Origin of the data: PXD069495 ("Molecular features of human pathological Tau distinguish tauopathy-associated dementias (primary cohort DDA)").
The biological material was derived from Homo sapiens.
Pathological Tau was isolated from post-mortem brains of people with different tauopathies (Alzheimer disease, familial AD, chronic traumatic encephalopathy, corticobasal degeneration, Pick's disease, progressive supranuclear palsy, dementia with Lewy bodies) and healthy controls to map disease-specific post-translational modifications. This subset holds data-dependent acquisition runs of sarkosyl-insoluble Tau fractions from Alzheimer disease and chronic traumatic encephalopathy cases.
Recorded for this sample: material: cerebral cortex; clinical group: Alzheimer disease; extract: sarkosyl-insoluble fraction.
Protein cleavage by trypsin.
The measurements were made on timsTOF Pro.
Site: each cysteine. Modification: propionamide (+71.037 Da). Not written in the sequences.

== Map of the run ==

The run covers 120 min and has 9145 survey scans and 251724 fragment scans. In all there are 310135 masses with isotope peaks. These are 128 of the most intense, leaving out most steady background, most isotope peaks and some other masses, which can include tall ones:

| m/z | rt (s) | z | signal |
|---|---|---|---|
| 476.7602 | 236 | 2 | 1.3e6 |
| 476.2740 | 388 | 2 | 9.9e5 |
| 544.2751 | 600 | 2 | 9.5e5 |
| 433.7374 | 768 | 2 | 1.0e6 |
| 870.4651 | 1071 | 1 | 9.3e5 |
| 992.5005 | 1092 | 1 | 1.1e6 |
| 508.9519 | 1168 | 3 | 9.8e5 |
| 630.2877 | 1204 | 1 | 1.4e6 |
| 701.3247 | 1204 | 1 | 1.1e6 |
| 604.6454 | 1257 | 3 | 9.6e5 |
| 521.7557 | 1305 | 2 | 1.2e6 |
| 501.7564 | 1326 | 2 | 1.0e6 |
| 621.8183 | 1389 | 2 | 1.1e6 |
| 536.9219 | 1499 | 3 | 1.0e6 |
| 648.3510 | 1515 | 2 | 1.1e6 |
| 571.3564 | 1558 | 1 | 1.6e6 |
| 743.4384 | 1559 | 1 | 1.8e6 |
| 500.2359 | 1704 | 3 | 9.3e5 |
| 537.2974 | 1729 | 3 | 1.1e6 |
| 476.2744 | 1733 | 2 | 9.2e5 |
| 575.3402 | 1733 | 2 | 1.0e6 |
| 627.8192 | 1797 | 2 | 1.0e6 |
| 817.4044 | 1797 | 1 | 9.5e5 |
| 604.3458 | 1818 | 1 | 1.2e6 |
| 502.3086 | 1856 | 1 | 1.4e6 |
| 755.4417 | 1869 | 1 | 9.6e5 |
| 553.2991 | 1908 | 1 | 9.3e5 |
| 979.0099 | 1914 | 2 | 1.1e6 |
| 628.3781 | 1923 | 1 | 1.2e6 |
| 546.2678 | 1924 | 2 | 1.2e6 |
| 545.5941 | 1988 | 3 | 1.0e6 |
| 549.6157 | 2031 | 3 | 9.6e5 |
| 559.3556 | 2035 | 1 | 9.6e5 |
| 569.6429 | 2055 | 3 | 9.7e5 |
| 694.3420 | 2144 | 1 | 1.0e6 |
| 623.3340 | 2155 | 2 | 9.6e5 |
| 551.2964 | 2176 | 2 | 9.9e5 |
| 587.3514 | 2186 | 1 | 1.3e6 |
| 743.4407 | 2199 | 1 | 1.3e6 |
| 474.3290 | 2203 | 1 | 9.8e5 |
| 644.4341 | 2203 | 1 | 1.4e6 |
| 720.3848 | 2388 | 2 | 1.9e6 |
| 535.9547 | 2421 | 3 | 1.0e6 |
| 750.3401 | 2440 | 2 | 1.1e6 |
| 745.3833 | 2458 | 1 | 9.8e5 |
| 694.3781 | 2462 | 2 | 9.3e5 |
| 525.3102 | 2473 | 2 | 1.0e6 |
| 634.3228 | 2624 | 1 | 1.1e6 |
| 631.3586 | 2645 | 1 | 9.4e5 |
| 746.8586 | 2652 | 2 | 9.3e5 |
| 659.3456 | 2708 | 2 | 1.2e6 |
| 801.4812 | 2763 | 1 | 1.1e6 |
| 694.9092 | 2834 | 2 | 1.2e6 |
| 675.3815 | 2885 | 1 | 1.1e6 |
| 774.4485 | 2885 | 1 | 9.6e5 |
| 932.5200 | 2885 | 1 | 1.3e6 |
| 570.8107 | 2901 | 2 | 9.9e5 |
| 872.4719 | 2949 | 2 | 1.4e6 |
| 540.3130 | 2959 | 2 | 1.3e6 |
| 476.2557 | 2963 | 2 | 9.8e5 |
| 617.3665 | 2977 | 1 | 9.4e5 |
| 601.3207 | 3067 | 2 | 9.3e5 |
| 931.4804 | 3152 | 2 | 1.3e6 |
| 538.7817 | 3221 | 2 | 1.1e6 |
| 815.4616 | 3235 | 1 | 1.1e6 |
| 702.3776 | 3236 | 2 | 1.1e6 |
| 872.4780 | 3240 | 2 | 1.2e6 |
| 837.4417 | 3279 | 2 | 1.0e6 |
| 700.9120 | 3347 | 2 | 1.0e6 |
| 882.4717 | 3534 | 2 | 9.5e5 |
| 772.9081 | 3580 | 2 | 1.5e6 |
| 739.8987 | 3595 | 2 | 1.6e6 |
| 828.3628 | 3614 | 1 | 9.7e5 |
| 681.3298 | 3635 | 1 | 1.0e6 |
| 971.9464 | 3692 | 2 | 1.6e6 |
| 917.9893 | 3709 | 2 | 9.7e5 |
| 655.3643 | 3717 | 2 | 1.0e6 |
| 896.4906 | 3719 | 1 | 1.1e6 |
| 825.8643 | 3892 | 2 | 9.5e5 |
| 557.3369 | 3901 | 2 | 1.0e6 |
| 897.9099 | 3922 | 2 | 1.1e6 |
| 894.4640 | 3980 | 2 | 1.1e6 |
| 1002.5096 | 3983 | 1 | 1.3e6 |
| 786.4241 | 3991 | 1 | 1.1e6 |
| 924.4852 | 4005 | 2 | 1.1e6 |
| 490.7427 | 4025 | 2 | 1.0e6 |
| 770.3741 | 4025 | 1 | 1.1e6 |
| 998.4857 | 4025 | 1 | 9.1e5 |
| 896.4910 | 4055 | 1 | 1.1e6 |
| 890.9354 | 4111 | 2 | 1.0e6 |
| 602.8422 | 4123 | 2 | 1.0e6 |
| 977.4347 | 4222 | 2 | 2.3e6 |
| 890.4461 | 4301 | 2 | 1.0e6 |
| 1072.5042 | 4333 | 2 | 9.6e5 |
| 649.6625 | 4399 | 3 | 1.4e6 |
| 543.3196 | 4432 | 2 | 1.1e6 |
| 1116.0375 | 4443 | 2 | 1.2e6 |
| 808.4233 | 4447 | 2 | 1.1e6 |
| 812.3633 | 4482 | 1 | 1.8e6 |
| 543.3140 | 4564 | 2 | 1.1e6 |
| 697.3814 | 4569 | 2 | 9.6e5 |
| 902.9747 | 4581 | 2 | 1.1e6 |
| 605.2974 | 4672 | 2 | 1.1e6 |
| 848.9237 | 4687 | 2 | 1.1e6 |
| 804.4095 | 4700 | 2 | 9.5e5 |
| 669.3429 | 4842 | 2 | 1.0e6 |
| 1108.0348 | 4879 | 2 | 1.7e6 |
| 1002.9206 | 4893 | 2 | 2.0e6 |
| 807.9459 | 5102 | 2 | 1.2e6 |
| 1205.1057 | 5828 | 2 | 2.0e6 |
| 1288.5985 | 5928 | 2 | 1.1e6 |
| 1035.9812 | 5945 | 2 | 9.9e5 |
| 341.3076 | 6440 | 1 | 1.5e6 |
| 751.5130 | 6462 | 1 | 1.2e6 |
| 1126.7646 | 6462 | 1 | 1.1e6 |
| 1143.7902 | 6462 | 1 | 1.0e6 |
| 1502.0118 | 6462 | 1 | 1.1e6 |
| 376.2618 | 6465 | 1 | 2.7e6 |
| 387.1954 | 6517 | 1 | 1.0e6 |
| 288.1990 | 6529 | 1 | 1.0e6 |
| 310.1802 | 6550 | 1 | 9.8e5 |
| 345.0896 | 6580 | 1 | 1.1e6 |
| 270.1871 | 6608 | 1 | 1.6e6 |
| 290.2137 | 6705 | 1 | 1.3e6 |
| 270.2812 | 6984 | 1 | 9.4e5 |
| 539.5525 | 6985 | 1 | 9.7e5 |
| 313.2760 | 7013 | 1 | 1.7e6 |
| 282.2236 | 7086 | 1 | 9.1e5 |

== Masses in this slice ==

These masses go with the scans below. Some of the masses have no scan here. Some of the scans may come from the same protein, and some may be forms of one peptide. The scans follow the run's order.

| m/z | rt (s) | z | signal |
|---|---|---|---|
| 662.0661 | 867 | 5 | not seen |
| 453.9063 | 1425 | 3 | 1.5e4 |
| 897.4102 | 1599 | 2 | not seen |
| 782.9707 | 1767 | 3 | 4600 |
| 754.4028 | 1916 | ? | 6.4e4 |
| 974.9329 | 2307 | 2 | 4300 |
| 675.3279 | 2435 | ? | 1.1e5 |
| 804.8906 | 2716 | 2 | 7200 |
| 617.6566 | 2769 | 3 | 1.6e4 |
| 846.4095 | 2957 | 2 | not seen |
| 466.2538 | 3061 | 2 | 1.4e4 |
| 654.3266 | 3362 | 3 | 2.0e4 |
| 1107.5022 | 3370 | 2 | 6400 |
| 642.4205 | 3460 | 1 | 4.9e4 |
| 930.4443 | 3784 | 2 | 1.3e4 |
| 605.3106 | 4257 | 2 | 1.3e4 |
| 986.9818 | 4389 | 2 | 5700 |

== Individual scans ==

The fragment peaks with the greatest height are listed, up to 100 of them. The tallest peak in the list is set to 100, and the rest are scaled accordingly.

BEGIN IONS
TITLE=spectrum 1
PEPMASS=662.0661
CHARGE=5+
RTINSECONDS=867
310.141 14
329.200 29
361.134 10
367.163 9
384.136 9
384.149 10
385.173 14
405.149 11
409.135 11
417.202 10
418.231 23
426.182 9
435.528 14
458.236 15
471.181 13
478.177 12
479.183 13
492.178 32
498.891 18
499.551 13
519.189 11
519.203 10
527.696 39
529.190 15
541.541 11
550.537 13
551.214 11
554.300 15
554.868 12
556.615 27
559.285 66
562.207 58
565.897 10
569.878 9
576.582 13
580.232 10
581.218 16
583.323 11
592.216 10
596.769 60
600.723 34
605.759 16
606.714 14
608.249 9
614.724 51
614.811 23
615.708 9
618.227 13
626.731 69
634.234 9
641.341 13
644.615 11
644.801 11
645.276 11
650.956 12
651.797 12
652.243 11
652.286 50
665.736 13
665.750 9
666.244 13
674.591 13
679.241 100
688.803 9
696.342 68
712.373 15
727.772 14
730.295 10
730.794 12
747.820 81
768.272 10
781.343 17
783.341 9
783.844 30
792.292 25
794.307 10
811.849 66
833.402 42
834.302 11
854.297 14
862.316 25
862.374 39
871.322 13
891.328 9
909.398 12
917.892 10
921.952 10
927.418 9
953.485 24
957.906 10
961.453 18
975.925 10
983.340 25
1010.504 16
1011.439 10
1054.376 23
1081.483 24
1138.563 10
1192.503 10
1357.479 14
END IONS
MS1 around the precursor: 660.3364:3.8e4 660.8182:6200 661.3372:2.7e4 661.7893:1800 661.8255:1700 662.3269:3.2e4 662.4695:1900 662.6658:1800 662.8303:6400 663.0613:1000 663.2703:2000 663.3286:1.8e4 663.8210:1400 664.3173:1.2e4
Putative peptide: CSCHGHSEACEPETGACQGCQHHTEGPR, secure, 99%
From: Basement membrane-specific heparan sulfate proteoglycan core protein (HSPG2, P98160)
Peaks accounted for:
y4 458.236
y5 559.285
y6 696.342
y7 833.402
y7(2+) 417.202
y8 961.453
y10(2+) 596.769
y12(2+) 747.820
y12(3+) 498.891
y13(2+) 783.341
y14(2+) 811.849
y15(2+) 862.374
b6(2+) 384.136
b7 854.297
b8 983.340
b8(2+) 492.178
b9 1054.376
b9(2+) 527.696
b10(2+) 614.724
b11 1357.479
b11(2+) 679.241
b12(2+) 727.772
b13(2+) 792.292
b14(3+) 562.207
b15(2+) 871.322
b15(3+) 581.218
y11-H2O(2+) 651.797
y11-NH3(2+) 652.286
y16-H2O(2+) 917.892
b15-H2O(2+) 862.316
internal PETG 385.173
Probable co-eluting peptide: LEATQDM[+15.9949]TPSSK (2+), giving y4 418.231, y7 781.343, y8 909.398, y10 1081.483

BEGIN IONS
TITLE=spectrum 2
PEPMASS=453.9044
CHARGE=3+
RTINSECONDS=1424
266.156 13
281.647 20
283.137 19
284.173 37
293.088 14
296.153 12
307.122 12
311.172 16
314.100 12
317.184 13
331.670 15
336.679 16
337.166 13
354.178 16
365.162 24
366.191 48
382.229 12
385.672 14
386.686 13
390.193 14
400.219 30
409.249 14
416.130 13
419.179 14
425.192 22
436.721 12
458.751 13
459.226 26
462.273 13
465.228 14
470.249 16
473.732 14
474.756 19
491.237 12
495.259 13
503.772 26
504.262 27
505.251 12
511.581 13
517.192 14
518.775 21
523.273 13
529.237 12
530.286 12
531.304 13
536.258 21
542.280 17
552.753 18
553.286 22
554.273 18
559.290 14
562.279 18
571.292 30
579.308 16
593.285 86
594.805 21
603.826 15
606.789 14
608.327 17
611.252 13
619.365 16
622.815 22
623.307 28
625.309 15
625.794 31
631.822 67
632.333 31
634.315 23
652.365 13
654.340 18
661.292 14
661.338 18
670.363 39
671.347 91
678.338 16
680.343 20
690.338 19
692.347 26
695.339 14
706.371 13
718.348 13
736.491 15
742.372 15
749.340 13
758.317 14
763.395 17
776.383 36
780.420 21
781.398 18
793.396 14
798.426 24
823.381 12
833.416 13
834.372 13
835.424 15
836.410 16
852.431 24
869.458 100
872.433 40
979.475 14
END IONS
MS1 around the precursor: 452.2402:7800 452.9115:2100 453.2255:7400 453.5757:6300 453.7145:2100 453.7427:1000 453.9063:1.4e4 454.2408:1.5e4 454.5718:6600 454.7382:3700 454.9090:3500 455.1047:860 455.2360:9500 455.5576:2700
Putative peptide: PGQAHAQVTWHK, secure, 99%
From: Basement membrane-specific heparan sulfate proteoglycan core protein (HSPG2, P98160)
Peaks accounted for:
y2 284.173
y3 470.249
y4 571.292
y5 670.363
y6 798.426
y7 869.458
y8(2+) 503.772
y11(2+) 631.822
b3 283.137
b4 354.178
b5 491.237
b6 562.279
b7 690.338
y4-H2O 553.286
y4-NH3 554.273
y5-H2O 652.365
y6-H2O 780.420
y6-NH3 781.398
y7-NH3 852.431
y8-NH3(2+) 495.259
y9-H2O(2+) 530.286
y10-NH3(2+) 594.805
y11-H2O(2+) 622.815
y11-NH3(2+) 623.307
b8-NH3(2+) 386.686
b9-H2O 872.433
b9-H2O(2+) 436.721
internal AQVT 400.219
internal TWH 425.192

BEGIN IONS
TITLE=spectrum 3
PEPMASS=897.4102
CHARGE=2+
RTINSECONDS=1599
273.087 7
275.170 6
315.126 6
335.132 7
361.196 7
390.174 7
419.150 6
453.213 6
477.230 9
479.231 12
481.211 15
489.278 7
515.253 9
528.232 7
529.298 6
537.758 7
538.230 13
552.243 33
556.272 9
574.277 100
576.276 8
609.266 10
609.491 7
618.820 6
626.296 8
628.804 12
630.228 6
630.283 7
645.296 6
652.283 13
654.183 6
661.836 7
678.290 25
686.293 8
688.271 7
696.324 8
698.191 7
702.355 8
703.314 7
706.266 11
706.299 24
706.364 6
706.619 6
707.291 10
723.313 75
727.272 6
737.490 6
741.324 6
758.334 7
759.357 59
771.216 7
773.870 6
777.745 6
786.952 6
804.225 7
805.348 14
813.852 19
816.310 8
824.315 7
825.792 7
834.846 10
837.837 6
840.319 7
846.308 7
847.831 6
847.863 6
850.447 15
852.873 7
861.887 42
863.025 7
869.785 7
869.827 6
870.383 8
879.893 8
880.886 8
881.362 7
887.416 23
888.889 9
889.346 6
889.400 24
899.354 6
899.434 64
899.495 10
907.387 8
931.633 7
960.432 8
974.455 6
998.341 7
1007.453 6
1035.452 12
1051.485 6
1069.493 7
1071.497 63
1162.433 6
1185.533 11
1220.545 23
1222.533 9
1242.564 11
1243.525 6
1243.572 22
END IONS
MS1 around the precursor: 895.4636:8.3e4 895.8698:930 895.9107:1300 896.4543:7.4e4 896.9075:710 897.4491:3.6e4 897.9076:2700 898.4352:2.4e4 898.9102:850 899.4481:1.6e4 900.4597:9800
Putative peptide: APGYYGNPSQGQPCQR, secure, 99%
From: Basement membrane-specific heparan sulfate proteoglycan core protein (HSPG2, P98160)
Peaks accounted for:
y3 477.230
y4 574.277
y6 759.357
y7 887.416
y8 974.455
y9 1071.497
y10 1185.533
y11 1242.564
y12(2+) 703.314
y15(2+) 861.887
b5 552.243
b6 609.266
b7 723.313
b9 907.387
b10 1035.452
b12 1220.545
y7-NH3 870.383
y15-H2O(2+) 852.873
b9-H2O 889.400
a10 1007.453
parent-NH3(2+) 888.889
internal PGYY 481.211
internal PGYYG 538.230

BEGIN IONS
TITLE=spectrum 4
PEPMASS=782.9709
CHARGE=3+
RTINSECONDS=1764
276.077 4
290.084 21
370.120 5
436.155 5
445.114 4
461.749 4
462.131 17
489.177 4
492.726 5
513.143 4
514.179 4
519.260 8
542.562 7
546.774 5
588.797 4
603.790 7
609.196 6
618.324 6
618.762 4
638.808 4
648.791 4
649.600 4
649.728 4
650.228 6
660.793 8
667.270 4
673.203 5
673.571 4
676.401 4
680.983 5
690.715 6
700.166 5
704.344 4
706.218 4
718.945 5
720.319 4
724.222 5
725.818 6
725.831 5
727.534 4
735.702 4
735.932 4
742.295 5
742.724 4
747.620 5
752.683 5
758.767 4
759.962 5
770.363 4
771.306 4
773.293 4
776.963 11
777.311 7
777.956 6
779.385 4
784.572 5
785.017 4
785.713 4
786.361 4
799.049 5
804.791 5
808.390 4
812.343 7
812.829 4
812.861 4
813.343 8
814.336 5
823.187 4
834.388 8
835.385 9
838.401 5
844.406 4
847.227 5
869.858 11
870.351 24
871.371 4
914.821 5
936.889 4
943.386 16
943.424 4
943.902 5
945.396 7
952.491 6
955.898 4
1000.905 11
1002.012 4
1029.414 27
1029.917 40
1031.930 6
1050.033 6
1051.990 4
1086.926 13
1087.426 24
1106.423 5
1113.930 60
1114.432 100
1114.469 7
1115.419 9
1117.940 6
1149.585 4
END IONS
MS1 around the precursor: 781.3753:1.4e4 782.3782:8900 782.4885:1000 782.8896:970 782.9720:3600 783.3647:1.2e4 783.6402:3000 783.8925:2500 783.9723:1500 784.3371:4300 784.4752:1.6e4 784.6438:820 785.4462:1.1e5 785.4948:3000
Putative peptide: CDGDFDCEDRTDEANCPTK, secure, 99%
From: Basement membrane-specific heparan sulfate proteoglycan core protein (HSPG2, P98160)
Peaks accounted for:
y4 519.260
y6 704.344
y11(2+) 660.793
y13(2+) 812.343
y14(2+) 869.858
y15(2+) 943.386
y16(2+) 1000.905
y17(2+) 1029.414
y18(2+) 1086.926
b2 290.084
b4 462.131
b5 609.196
b6 724.222
b10(2+) 649.728
b15(2+) 914.821
b6-H2O 706.218
parent-H2O(3+) 776.963
internal EANC 489.177
b10(2+) iso1 650.228
y17(2+) iso1 1029.917
y18(2+) iso1 1087.426

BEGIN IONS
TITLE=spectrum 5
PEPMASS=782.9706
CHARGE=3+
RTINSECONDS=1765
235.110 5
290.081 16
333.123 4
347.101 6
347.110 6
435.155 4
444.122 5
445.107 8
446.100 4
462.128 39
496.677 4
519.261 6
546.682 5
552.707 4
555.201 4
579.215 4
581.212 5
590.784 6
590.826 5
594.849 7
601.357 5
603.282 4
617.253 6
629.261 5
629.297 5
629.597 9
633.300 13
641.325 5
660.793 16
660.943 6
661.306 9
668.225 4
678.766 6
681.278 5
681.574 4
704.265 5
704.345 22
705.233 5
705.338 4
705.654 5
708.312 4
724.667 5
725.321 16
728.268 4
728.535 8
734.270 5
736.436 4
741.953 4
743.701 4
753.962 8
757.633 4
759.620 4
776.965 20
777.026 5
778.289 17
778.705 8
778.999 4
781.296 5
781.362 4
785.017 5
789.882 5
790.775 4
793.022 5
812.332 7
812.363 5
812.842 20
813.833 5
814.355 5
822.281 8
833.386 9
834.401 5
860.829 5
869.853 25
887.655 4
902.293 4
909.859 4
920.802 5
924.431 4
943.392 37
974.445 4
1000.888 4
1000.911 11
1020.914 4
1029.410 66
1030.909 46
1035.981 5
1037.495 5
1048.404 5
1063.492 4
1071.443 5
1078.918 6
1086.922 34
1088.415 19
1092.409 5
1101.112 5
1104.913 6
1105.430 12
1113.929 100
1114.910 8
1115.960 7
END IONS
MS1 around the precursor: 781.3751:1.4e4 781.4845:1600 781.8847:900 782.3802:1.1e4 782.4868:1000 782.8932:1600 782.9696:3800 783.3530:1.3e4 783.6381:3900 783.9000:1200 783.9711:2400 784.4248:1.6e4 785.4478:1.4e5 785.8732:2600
The same precursor as scan 4 and at about the same time. The peaks in common include scan 4's y6, y11(2+), y13(2+), y14(2+), y15(2+), y16(2+), y17(2+) and y18(2+).
Putative peptide: CDGDFDCEDRTDEANCPTK, secure, 99%
From: Basement membrane-specific heparan sulfate proteoglycan core protein (HSPG2, P98160)
Peaks accounted for:
y4 519.261
y5 633.300
y6 704.345
y7 833.386
y10(2+) 603.282
y11(2+) 660.793
y12(2+) 725.321
y13(2+) 812.332
y14(2+) 869.853
y15(2+) 943.392
y16(2+) 1000.911
y17(2+) 1029.410
y18(2+) 1086.922
b2 290.081
b3 347.101
b4 462.128
b13(2+) 822.281
y17-NH3(2+) 1020.914
b4-H2O 444.122
parent-H2O(3+) 776.965

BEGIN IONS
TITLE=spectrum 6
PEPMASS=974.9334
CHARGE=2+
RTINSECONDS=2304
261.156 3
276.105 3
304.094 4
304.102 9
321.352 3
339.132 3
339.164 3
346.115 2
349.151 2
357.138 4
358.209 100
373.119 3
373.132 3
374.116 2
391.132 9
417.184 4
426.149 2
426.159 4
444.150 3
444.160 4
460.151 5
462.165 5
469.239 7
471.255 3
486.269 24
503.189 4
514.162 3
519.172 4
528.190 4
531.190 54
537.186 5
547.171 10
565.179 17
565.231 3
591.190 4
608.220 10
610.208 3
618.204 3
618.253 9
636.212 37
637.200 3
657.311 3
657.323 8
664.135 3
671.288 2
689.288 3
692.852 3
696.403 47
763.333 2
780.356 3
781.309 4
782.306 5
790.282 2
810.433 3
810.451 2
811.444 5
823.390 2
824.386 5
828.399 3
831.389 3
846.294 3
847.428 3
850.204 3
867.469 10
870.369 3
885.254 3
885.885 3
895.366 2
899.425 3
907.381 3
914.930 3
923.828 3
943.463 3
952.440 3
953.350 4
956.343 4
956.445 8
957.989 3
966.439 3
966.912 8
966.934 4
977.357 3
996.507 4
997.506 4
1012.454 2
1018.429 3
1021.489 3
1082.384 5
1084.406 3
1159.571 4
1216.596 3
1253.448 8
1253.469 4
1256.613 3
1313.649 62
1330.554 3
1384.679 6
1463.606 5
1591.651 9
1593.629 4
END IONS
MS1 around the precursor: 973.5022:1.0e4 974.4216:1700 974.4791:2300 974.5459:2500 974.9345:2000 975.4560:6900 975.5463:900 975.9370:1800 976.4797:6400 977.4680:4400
Putative peptide: CESCAPGYEGNPIQPGGK, secure, 99%
From: Basement membrane-specific heparan sulfate proteoglycan core protein (HSPG2, P98160)
Peaks accounted for:
y3 261.156
y4 358.209
y5 486.269
y7 696.403
y8 810.451
y9 867.469
y10 996.507
y11 1159.571
y12 1216.596
y13 1313.649
y13(2+) 657.323
y14 1384.679
y14(2+) 692.852
y16(2+) 823.390
b2 304.094
b3 391.132
b4 565.179
b5 636.212
b7 790.282
b8 953.350
b9 1082.384
b11 1253.448
b13 1463.606
b14 1591.651
y5-NH3 469.239
b3-H2O 373.119
b4-H2O 547.171
b5-H2O 618.204
a2 276.105
a5 608.220
internal ESCA 462.165
internal PGYEGN 618.253
y10 iso1 997.506

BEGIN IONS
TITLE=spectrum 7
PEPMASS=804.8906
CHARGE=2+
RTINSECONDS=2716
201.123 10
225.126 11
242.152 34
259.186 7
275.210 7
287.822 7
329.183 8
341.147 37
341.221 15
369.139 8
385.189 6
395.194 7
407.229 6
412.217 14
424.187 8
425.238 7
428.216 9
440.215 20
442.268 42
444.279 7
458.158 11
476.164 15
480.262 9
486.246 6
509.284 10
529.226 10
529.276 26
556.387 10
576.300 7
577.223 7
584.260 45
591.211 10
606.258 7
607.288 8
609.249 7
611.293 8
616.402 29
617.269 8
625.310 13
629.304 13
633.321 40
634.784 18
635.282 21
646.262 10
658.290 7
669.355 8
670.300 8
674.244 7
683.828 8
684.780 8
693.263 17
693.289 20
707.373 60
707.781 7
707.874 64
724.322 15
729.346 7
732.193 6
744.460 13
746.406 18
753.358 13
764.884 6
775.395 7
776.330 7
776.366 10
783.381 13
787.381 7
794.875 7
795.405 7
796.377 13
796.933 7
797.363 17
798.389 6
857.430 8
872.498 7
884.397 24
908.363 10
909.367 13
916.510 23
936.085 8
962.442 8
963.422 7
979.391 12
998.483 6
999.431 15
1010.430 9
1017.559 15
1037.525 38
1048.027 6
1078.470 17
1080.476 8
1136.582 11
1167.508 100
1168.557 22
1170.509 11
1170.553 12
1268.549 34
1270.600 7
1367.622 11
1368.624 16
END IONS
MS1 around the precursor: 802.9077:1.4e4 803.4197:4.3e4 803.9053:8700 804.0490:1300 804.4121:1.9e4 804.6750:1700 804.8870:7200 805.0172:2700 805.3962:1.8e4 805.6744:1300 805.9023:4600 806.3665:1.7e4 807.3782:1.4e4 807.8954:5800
Putative peptide: LQVTPADSGEYVCR, secure, 99%
From: Basement membrane-specific heparan sulfate proteoglycan core protein (HSPG2, P98160)
Peaks accounted for:
y4 611.293
y6 797.363
y7 884.397
y8 999.431
y10 1167.508
y10(2+) 584.260
y11 1268.549
y11(2+) 634.784
y12 1367.622
b2 242.152
b3 341.221
b4 442.268
b10 998.483
b2-NH3 225.126
b4-NH3 425.238
b7-H2O 707.373
parent-NH3(2+) 796.377
internal QVT 329.183
y11(2+) iso1 635.282
y12 iso1 1368.624

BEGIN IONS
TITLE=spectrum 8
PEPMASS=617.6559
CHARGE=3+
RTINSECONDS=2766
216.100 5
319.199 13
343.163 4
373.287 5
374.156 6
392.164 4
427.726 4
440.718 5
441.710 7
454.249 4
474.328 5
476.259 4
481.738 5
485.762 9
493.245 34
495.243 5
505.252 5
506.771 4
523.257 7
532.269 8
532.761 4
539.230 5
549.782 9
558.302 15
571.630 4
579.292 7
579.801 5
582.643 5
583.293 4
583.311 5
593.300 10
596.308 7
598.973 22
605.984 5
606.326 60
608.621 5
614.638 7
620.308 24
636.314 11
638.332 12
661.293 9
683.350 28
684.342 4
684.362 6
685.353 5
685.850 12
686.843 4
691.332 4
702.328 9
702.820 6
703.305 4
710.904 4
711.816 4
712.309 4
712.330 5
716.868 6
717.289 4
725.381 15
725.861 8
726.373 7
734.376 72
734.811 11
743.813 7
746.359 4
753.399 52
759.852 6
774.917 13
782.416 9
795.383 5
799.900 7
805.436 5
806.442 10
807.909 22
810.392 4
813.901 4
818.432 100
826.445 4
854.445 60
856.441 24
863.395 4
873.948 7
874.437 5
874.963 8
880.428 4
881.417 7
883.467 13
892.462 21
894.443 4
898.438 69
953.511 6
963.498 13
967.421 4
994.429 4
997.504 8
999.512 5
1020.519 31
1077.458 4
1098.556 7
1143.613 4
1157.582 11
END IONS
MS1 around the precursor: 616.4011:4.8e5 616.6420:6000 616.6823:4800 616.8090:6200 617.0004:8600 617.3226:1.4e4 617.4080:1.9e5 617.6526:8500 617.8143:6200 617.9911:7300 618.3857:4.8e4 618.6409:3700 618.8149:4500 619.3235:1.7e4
Putative peptide: SQSVRPGADVTFICTAK, secure, 99%
From: Basement membrane-specific heparan sulfate proteoglycan core protein (HSPG2, P98160)
Peaks accounted for:
y3 319.199
y4 493.245
y5 606.326
y6 753.399
y7 854.445
y7(2+) 427.726
y8 953.511
y13(2+) 725.381
y14(2+) 774.917
y15(2+) 818.432
b2 216.100
b5 558.302
b9 898.438
b10 997.504
b11 1098.556
b11(2+) 549.782
y13-NH3(2+) 716.868
y16-NH3(2+) 873.948
b6-NH3 638.332
b9-H2O 880.428
b9-NH3 881.417
b9-H2O(2+) 440.718
internal GADV 343.163

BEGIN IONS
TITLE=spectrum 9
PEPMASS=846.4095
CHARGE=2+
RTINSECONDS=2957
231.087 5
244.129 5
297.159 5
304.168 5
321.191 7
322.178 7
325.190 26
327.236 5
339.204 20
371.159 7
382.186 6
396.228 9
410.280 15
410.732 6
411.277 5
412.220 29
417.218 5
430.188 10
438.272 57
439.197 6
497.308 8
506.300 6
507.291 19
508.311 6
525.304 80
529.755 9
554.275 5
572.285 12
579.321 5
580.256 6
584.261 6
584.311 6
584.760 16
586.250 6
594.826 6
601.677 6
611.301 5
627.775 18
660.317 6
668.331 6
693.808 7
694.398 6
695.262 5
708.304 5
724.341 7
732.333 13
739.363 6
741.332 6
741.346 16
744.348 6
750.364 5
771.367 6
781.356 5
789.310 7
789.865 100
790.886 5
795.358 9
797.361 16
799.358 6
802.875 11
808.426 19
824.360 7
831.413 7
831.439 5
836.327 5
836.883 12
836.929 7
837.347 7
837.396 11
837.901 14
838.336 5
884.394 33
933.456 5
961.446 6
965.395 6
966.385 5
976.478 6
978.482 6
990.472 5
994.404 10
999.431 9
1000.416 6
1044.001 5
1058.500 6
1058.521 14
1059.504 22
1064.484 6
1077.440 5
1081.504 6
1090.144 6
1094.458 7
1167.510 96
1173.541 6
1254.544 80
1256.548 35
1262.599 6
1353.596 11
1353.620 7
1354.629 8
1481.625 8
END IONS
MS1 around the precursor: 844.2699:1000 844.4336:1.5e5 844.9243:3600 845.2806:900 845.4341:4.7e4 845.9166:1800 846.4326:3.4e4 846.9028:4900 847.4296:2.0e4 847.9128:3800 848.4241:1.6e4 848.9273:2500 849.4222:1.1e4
Putative peptide: LPQVSPADSGEYVCR, secure, 99%
From: Basement membrane-specific heparan sulfate proteoglycan core protein (HSPG2, P98160)
Peaks accounted for:
y4 611.301
y6 797.361
y7 884.394
y8 999.431
y10 1167.510
y10(2+) 584.261
y11 1254.544
y11(2+) 627.775
y12 1353.620
y13(2+) 741.332
y14(2+) 789.865
b3 339.204
b4 438.272
b5 525.304
b8 808.426
b11 1081.504
y13-H2O(2+) 732.333
y14-NH3(2+) 781.356
b3-H2O 321.191
b3-NH3 322.178
b5-H2O 507.291
b11-NH3 1064.484
a4 410.280
a5 497.308
parent-H2O(2+) 837.396
parent-NH3(2+) 837.901
internal PQV 325.190
internal SPAD 371.159
internal PQVS 412.220
y12 iso1 1354.629

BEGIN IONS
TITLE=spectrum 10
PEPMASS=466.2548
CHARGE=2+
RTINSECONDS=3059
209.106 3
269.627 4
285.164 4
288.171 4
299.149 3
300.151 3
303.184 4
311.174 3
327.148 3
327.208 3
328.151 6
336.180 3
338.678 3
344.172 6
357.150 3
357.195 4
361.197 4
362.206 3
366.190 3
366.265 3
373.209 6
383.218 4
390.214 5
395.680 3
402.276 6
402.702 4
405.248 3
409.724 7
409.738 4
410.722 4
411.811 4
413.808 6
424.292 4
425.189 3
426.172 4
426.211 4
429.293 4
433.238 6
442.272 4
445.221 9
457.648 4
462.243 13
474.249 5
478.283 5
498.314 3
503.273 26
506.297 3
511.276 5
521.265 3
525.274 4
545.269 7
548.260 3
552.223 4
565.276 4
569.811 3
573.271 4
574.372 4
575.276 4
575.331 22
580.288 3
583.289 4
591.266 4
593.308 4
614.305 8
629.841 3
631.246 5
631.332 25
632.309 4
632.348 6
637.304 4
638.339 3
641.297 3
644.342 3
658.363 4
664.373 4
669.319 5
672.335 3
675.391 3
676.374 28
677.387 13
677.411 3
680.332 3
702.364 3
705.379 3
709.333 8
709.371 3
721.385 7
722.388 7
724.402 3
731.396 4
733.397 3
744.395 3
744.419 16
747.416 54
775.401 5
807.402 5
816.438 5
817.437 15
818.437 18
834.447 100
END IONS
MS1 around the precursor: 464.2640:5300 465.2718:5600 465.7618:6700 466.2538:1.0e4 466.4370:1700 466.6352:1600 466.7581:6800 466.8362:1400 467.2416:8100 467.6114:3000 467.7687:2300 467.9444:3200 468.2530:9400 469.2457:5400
Putative peptide: PSATITWR, secure, 99%
From: Basement membrane-specific heparan sulfate proteoglycan core protein (HSPG2, P98160)
Peaks accounted for:
y2 361.197
y3 462.243
y4 575.331
y4(2+) 288.171
y5 676.374
y6 747.416
y7 834.447
y2-NH3 344.172
y3-NH3 445.221
y5-H2O 658.363
y7-H2O 816.438
internal SATI 373.209

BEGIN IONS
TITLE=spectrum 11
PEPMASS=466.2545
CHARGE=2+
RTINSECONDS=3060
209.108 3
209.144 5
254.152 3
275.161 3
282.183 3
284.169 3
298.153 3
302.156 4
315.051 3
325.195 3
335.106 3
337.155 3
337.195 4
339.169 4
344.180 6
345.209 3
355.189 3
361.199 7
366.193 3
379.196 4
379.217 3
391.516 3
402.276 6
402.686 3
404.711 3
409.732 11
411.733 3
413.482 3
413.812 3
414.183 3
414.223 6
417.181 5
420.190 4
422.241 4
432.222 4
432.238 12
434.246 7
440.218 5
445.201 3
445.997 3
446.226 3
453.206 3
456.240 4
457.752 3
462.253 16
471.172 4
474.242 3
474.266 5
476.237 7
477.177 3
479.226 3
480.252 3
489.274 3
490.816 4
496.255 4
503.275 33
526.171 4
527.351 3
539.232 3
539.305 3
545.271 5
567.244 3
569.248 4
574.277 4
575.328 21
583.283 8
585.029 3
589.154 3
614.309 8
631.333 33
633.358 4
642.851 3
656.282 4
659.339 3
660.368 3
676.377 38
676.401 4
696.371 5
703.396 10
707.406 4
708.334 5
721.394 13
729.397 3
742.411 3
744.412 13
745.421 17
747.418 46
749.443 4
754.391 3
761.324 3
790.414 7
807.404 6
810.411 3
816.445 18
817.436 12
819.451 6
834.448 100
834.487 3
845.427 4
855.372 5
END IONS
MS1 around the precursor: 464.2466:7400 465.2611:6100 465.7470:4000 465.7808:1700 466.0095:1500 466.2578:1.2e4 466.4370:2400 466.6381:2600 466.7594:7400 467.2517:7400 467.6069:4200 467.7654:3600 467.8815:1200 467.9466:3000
The same precursor as scan 10 and at about the same time. Shared peaks include scan 10's y2, y3, y4, y5, y6 and y7.
Putative peptide: PSATITWR, secure, 99%
From: Basement membrane-specific heparan sulfate proteoglycan core protein (HSPG2, P98160)
Peaks accounted for:
y2 361.199
y3 462.253
y4 575.328
y5 676.377
y6 747.418
y7 834.448
y6-H2O 729.397
y7-H2O 816.445
y7-NH3 817.436
b4-H2O 339.169

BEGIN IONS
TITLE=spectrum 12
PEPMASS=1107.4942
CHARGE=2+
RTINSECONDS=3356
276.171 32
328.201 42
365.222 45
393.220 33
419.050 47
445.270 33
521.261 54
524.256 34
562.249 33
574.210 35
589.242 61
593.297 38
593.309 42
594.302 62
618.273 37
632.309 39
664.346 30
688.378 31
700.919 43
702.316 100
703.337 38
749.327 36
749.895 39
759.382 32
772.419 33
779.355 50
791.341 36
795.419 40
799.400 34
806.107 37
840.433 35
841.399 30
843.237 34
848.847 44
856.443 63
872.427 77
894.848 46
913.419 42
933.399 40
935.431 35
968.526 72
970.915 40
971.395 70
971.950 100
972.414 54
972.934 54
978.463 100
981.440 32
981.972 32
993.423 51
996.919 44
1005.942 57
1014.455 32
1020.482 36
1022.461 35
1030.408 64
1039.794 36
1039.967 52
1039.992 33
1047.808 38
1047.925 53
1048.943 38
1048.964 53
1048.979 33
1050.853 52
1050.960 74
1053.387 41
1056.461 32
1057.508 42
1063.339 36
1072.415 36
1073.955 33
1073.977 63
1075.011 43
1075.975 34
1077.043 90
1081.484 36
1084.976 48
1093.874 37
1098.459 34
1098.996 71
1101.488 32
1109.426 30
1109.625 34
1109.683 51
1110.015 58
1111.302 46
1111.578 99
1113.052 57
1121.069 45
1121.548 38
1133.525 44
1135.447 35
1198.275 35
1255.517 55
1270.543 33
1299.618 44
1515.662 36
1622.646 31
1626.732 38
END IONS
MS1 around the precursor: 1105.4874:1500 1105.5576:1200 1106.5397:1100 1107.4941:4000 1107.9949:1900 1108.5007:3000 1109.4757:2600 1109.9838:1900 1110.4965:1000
Putative peptide: CPPGYIGLSCQDCAPGYTR, secure, 99%
From: Basement membrane-specific heparan sulfate proteoglycan core protein (HSPG2, P98160)
Peaks accounted for:
y2 276.171
y5 593.309
y6 664.346
y9 1081.484
y10 1255.517
y17(2+) 971.950
y18(2+) 1020.482
b5 589.242
b6 702.316
b8 872.427
b10 1133.525
parent-NH3(2+) 1098.996

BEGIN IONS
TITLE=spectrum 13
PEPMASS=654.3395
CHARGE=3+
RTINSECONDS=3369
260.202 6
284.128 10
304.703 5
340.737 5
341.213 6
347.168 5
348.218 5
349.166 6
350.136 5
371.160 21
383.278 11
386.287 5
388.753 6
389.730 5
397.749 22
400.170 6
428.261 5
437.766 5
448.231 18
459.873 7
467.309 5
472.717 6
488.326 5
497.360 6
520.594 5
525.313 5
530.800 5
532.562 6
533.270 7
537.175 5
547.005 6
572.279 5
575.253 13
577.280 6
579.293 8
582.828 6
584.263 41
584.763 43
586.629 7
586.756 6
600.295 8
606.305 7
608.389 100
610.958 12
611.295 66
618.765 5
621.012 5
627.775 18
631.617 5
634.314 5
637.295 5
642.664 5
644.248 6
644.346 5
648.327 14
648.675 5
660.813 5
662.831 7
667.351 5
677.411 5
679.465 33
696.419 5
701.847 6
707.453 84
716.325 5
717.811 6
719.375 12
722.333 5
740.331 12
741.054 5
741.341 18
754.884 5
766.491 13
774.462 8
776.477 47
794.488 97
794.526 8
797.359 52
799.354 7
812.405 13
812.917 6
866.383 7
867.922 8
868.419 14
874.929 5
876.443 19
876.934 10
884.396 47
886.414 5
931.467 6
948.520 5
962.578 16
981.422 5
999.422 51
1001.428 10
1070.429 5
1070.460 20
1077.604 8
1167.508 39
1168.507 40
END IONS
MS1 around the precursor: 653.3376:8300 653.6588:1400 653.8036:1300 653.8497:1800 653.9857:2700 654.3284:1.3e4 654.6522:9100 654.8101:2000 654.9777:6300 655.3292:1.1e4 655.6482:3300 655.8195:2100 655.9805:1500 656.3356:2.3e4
Relative to scan 9, this peptide measures about 269.19 Da heavier. Recurring here: scan 9's y4, y6, y7, y8, y10, y10(2+), y11(2+) and y13(2+). Moved by the same mass: scan 9's b3 to 608.389 (b5 here), b4 to 707.453 (b6 here), b5 to 794.488 (b7 here), b8 to 1077.604 (b10 here).
Putative peptide: LRLPQVSPADSGEYVCR, secure, 99%
From: Basement membrane-specific heparan sulfate proteoglycan core protein (HSPG2, P98160)
Peaks accounted for:
y2 349.166
y3 448.231
y4 611.295
y5 740.331
y6 797.359
y7 884.396
y8 999.422
y9 1070.460
y10 1167.508
y10(2+) 584.263
y11(2+) 627.775
y13(2+) 741.341
b3 383.278
b5 608.389
b5(2+) 304.703
b6 707.453
b7 794.488
b7(2+) 397.749
b9 962.578
b10 1077.604
b11(2+) 582.828
y5-H2O 722.333
y7-H2O 866.383
y8-H2O 981.422
y10-H2O(2+) 575.253
y11-H2O(2+) 618.765
b7-H2O 776.477
b8-NH3(2+) 437.766
b10-NH3(2+) 530.800
b13-NH3(2+) 667.351
a6 679.465
a7 766.491
parent-H2O(3+) 648.327
internal GEY 350.136
y10(2+) iso1 584.763
y10 iso1 1168.507

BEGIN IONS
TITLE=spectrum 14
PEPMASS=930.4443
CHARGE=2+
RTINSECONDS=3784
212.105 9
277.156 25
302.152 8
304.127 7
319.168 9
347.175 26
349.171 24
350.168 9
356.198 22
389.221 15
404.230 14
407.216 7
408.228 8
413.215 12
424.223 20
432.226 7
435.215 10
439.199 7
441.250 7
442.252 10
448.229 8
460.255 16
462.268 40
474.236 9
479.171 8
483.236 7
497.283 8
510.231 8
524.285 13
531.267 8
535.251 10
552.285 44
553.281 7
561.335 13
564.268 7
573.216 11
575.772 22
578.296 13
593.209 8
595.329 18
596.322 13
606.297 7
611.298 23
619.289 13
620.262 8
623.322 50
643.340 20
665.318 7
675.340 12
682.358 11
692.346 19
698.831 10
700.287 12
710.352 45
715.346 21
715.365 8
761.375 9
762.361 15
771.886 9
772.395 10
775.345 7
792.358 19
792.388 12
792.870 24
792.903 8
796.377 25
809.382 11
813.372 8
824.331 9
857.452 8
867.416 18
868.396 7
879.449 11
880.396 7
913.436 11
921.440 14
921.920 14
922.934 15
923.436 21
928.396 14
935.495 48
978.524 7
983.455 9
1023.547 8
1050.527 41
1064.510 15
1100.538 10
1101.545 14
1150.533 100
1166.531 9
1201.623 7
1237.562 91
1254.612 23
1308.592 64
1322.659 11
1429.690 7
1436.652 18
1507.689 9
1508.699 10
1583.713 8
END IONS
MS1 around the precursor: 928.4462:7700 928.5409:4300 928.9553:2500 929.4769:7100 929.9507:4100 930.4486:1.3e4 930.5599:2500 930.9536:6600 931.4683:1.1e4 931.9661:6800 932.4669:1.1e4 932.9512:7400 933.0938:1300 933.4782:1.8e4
Putative peptide: YIFQASPADAGQYVCR, secure, 99%
From: Basement membrane-specific heparan sulfate proteoglycan core protein (HSPG2, P98160)
Peaks accounted for:
y2 349.171
y3 448.229
y4 611.298
y6 796.377
y7 867.416
y10 1150.533
y10(2+) 575.772
y11 1237.562
y11(2+) 619.289
y12 1308.592
y13 1436.652
y14 1583.713
y14(2+) 792.358
b2 277.156
b3 424.223
b4 552.285
b5 623.322
b6 710.352
b10 1064.510
b4-NH3 535.251
b5-NH3 606.297
b6-H2O 692.346
a4 524.285
a5 595.329
a6 682.358
parent-H2O(2+) 921.440
parent-NH3(2+) 921.920
internal FQA 347.175
internal IFQ 389.221
internal IFQA 460.255

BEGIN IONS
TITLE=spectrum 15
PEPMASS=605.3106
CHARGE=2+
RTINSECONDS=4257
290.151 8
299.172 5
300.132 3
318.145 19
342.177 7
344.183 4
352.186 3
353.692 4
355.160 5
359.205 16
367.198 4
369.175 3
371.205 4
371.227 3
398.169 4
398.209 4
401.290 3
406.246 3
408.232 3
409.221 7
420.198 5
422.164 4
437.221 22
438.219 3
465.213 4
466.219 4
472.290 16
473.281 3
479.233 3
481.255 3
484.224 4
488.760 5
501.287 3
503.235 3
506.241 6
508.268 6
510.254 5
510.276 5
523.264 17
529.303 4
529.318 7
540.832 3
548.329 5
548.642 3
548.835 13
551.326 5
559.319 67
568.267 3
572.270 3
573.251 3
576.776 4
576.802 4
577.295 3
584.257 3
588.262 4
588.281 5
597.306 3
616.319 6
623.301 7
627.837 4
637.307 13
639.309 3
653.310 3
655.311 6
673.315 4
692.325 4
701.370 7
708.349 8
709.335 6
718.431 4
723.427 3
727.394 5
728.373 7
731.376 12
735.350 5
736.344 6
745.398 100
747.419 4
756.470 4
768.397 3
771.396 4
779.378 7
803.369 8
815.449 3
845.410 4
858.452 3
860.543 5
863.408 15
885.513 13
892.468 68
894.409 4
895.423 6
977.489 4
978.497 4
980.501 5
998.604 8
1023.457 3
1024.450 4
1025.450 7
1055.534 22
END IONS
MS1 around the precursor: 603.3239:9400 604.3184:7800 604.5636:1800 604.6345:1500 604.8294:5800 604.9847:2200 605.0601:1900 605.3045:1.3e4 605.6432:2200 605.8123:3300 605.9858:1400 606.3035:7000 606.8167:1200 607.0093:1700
Putative peptide: GPYFWSLPSR, secure, 99%
From: Basement membrane-specific heparan sulfate proteoglycan core protein (HSPG2, P98160)
Peaks accounted for:
y3 359.205
y4 472.290
y5 559.319
y6 745.398
y7 892.468
y8 1055.534
y9(2+) 576.802
b3 318.145
b4 465.213
y3-NH3 342.177
y6-H2O 727.394
y6-NH3 728.373
y7-NH3(2+) 438.219
b3-H2O 300.132
a3 290.151
a4 437.221

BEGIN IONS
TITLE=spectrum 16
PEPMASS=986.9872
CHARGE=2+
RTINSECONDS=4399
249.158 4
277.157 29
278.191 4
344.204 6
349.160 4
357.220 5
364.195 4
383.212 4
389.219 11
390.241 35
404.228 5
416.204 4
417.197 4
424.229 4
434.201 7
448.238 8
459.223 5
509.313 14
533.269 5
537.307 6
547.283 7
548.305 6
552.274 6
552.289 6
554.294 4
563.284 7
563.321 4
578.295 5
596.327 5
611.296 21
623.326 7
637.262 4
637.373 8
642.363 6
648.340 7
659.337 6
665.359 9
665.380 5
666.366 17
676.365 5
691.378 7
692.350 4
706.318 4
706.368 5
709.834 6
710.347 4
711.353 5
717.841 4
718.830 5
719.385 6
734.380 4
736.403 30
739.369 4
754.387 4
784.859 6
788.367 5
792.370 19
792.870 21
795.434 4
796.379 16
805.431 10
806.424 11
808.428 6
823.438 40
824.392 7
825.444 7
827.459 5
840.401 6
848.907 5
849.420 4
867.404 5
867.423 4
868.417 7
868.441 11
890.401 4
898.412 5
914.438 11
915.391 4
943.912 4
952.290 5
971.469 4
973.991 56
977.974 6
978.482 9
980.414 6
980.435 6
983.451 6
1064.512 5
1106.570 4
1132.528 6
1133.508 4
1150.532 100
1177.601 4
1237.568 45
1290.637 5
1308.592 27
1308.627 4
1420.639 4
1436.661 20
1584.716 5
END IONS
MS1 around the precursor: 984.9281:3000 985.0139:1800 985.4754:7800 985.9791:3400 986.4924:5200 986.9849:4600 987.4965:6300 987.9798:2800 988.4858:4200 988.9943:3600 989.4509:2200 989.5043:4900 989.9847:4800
Compared with scan 14, this peptide measures about 113.09 Da heavier. The peaks in common include scan 14's y4, y6, y7, y10, y11, y12, y13 and y14(2+). Shifted by that mass: that scan's b2 to 390.241 (b3 here), b3 to 537.307 (b4 here), b4 to 665.359 (b5 here), b5 to 736.403 (b6 here), b6 to 823.438 (b7 here).
Putative peptide: LYIFQASPADAGQYVCR, secure, 99%
From: Basement membrane-specific heparan sulfate proteoglycan core protein (HSPG2, P98160)
Peaks accounted for:
y2 349.160
y3 448.238
y4 611.296
y5 739.369
y6 796.379
y7 867.423
y10 1150.532
y11 1237.568
y12 1308.592
y13 1436.661
y13(2+) 718.830
y14(2+) 792.370
y15(2+) 848.907
b2 277.157
b3 390.241
b4 537.307
b5 665.359
b6 736.403
b7 823.438
b10 1106.570
b11 1177.601
y10-H2O 1132.528
y10-NH3 1133.508
y13-H2O(2+) 709.834
y15-NH3(2+) 840.401
b5-NH3 648.340
b6-NH3 719.385
b7-H2O 805.431
a2 249.158
a4 509.313
a5 637.373
parent-H2O(2+) 977.974
parent-NH3(2+) 978.482
internal IFQ 389.219
y14(2+) iso1 792.870

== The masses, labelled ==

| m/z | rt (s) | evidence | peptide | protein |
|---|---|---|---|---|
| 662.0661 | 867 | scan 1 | CSCHGHSEACEPETGACQGCQHHTEGPR | HSPG2 |
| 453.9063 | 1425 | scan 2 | PGQAHAQVTWHK | HSPG2 |
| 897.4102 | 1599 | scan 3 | APGYYGNPSQGQPCQR | HSPG2 |
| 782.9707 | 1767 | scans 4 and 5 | CDGDFDCEDRTDEANCPTK | HSPG2 |
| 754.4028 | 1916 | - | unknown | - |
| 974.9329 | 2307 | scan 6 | CESCAPGYEGNPIQPGGK | HSPG2 |
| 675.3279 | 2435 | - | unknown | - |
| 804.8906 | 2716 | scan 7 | LQVTPADSGEYVCR | HSPG2 |
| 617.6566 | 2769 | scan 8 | SQSVRPGADVTFICTAK | HSPG2 |
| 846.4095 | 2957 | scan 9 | LPQVSPADSGEYVCR | HSPG2 |
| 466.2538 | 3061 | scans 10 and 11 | PSATITWR | HSPG2 |
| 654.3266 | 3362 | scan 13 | LRLPQVSPADSGEYVCR | HSPG2 |
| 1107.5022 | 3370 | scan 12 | CPPGYIGLSCQDCAPGYTR | HSPG2 |
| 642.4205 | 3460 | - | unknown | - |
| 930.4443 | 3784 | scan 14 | YIFQASPADAGQYVCR | HSPG2 |
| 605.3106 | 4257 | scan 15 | GPYFWSLPSR | HSPG2 |
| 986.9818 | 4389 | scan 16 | LYIFQASPADAGQYVCR | HSPG2 |

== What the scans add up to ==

- Scans 1, 2, 3, 4, 5, 6, 7, 8, 9, 10, 11, 12, 13, 14, 15 and 16: 14 peptides of Basement membrane-specific heparan sulfate proteoglycan core protein (HSPG2, P98160). These scans cover residues 344-362, 851-868, 987-996, 1159-1186, 1250-1265, 1532-1550, 1780-1796, 1983-1990, 2102-2118, 2176-2187, 2296-2312 and 2491-2504 of its 4391 residues.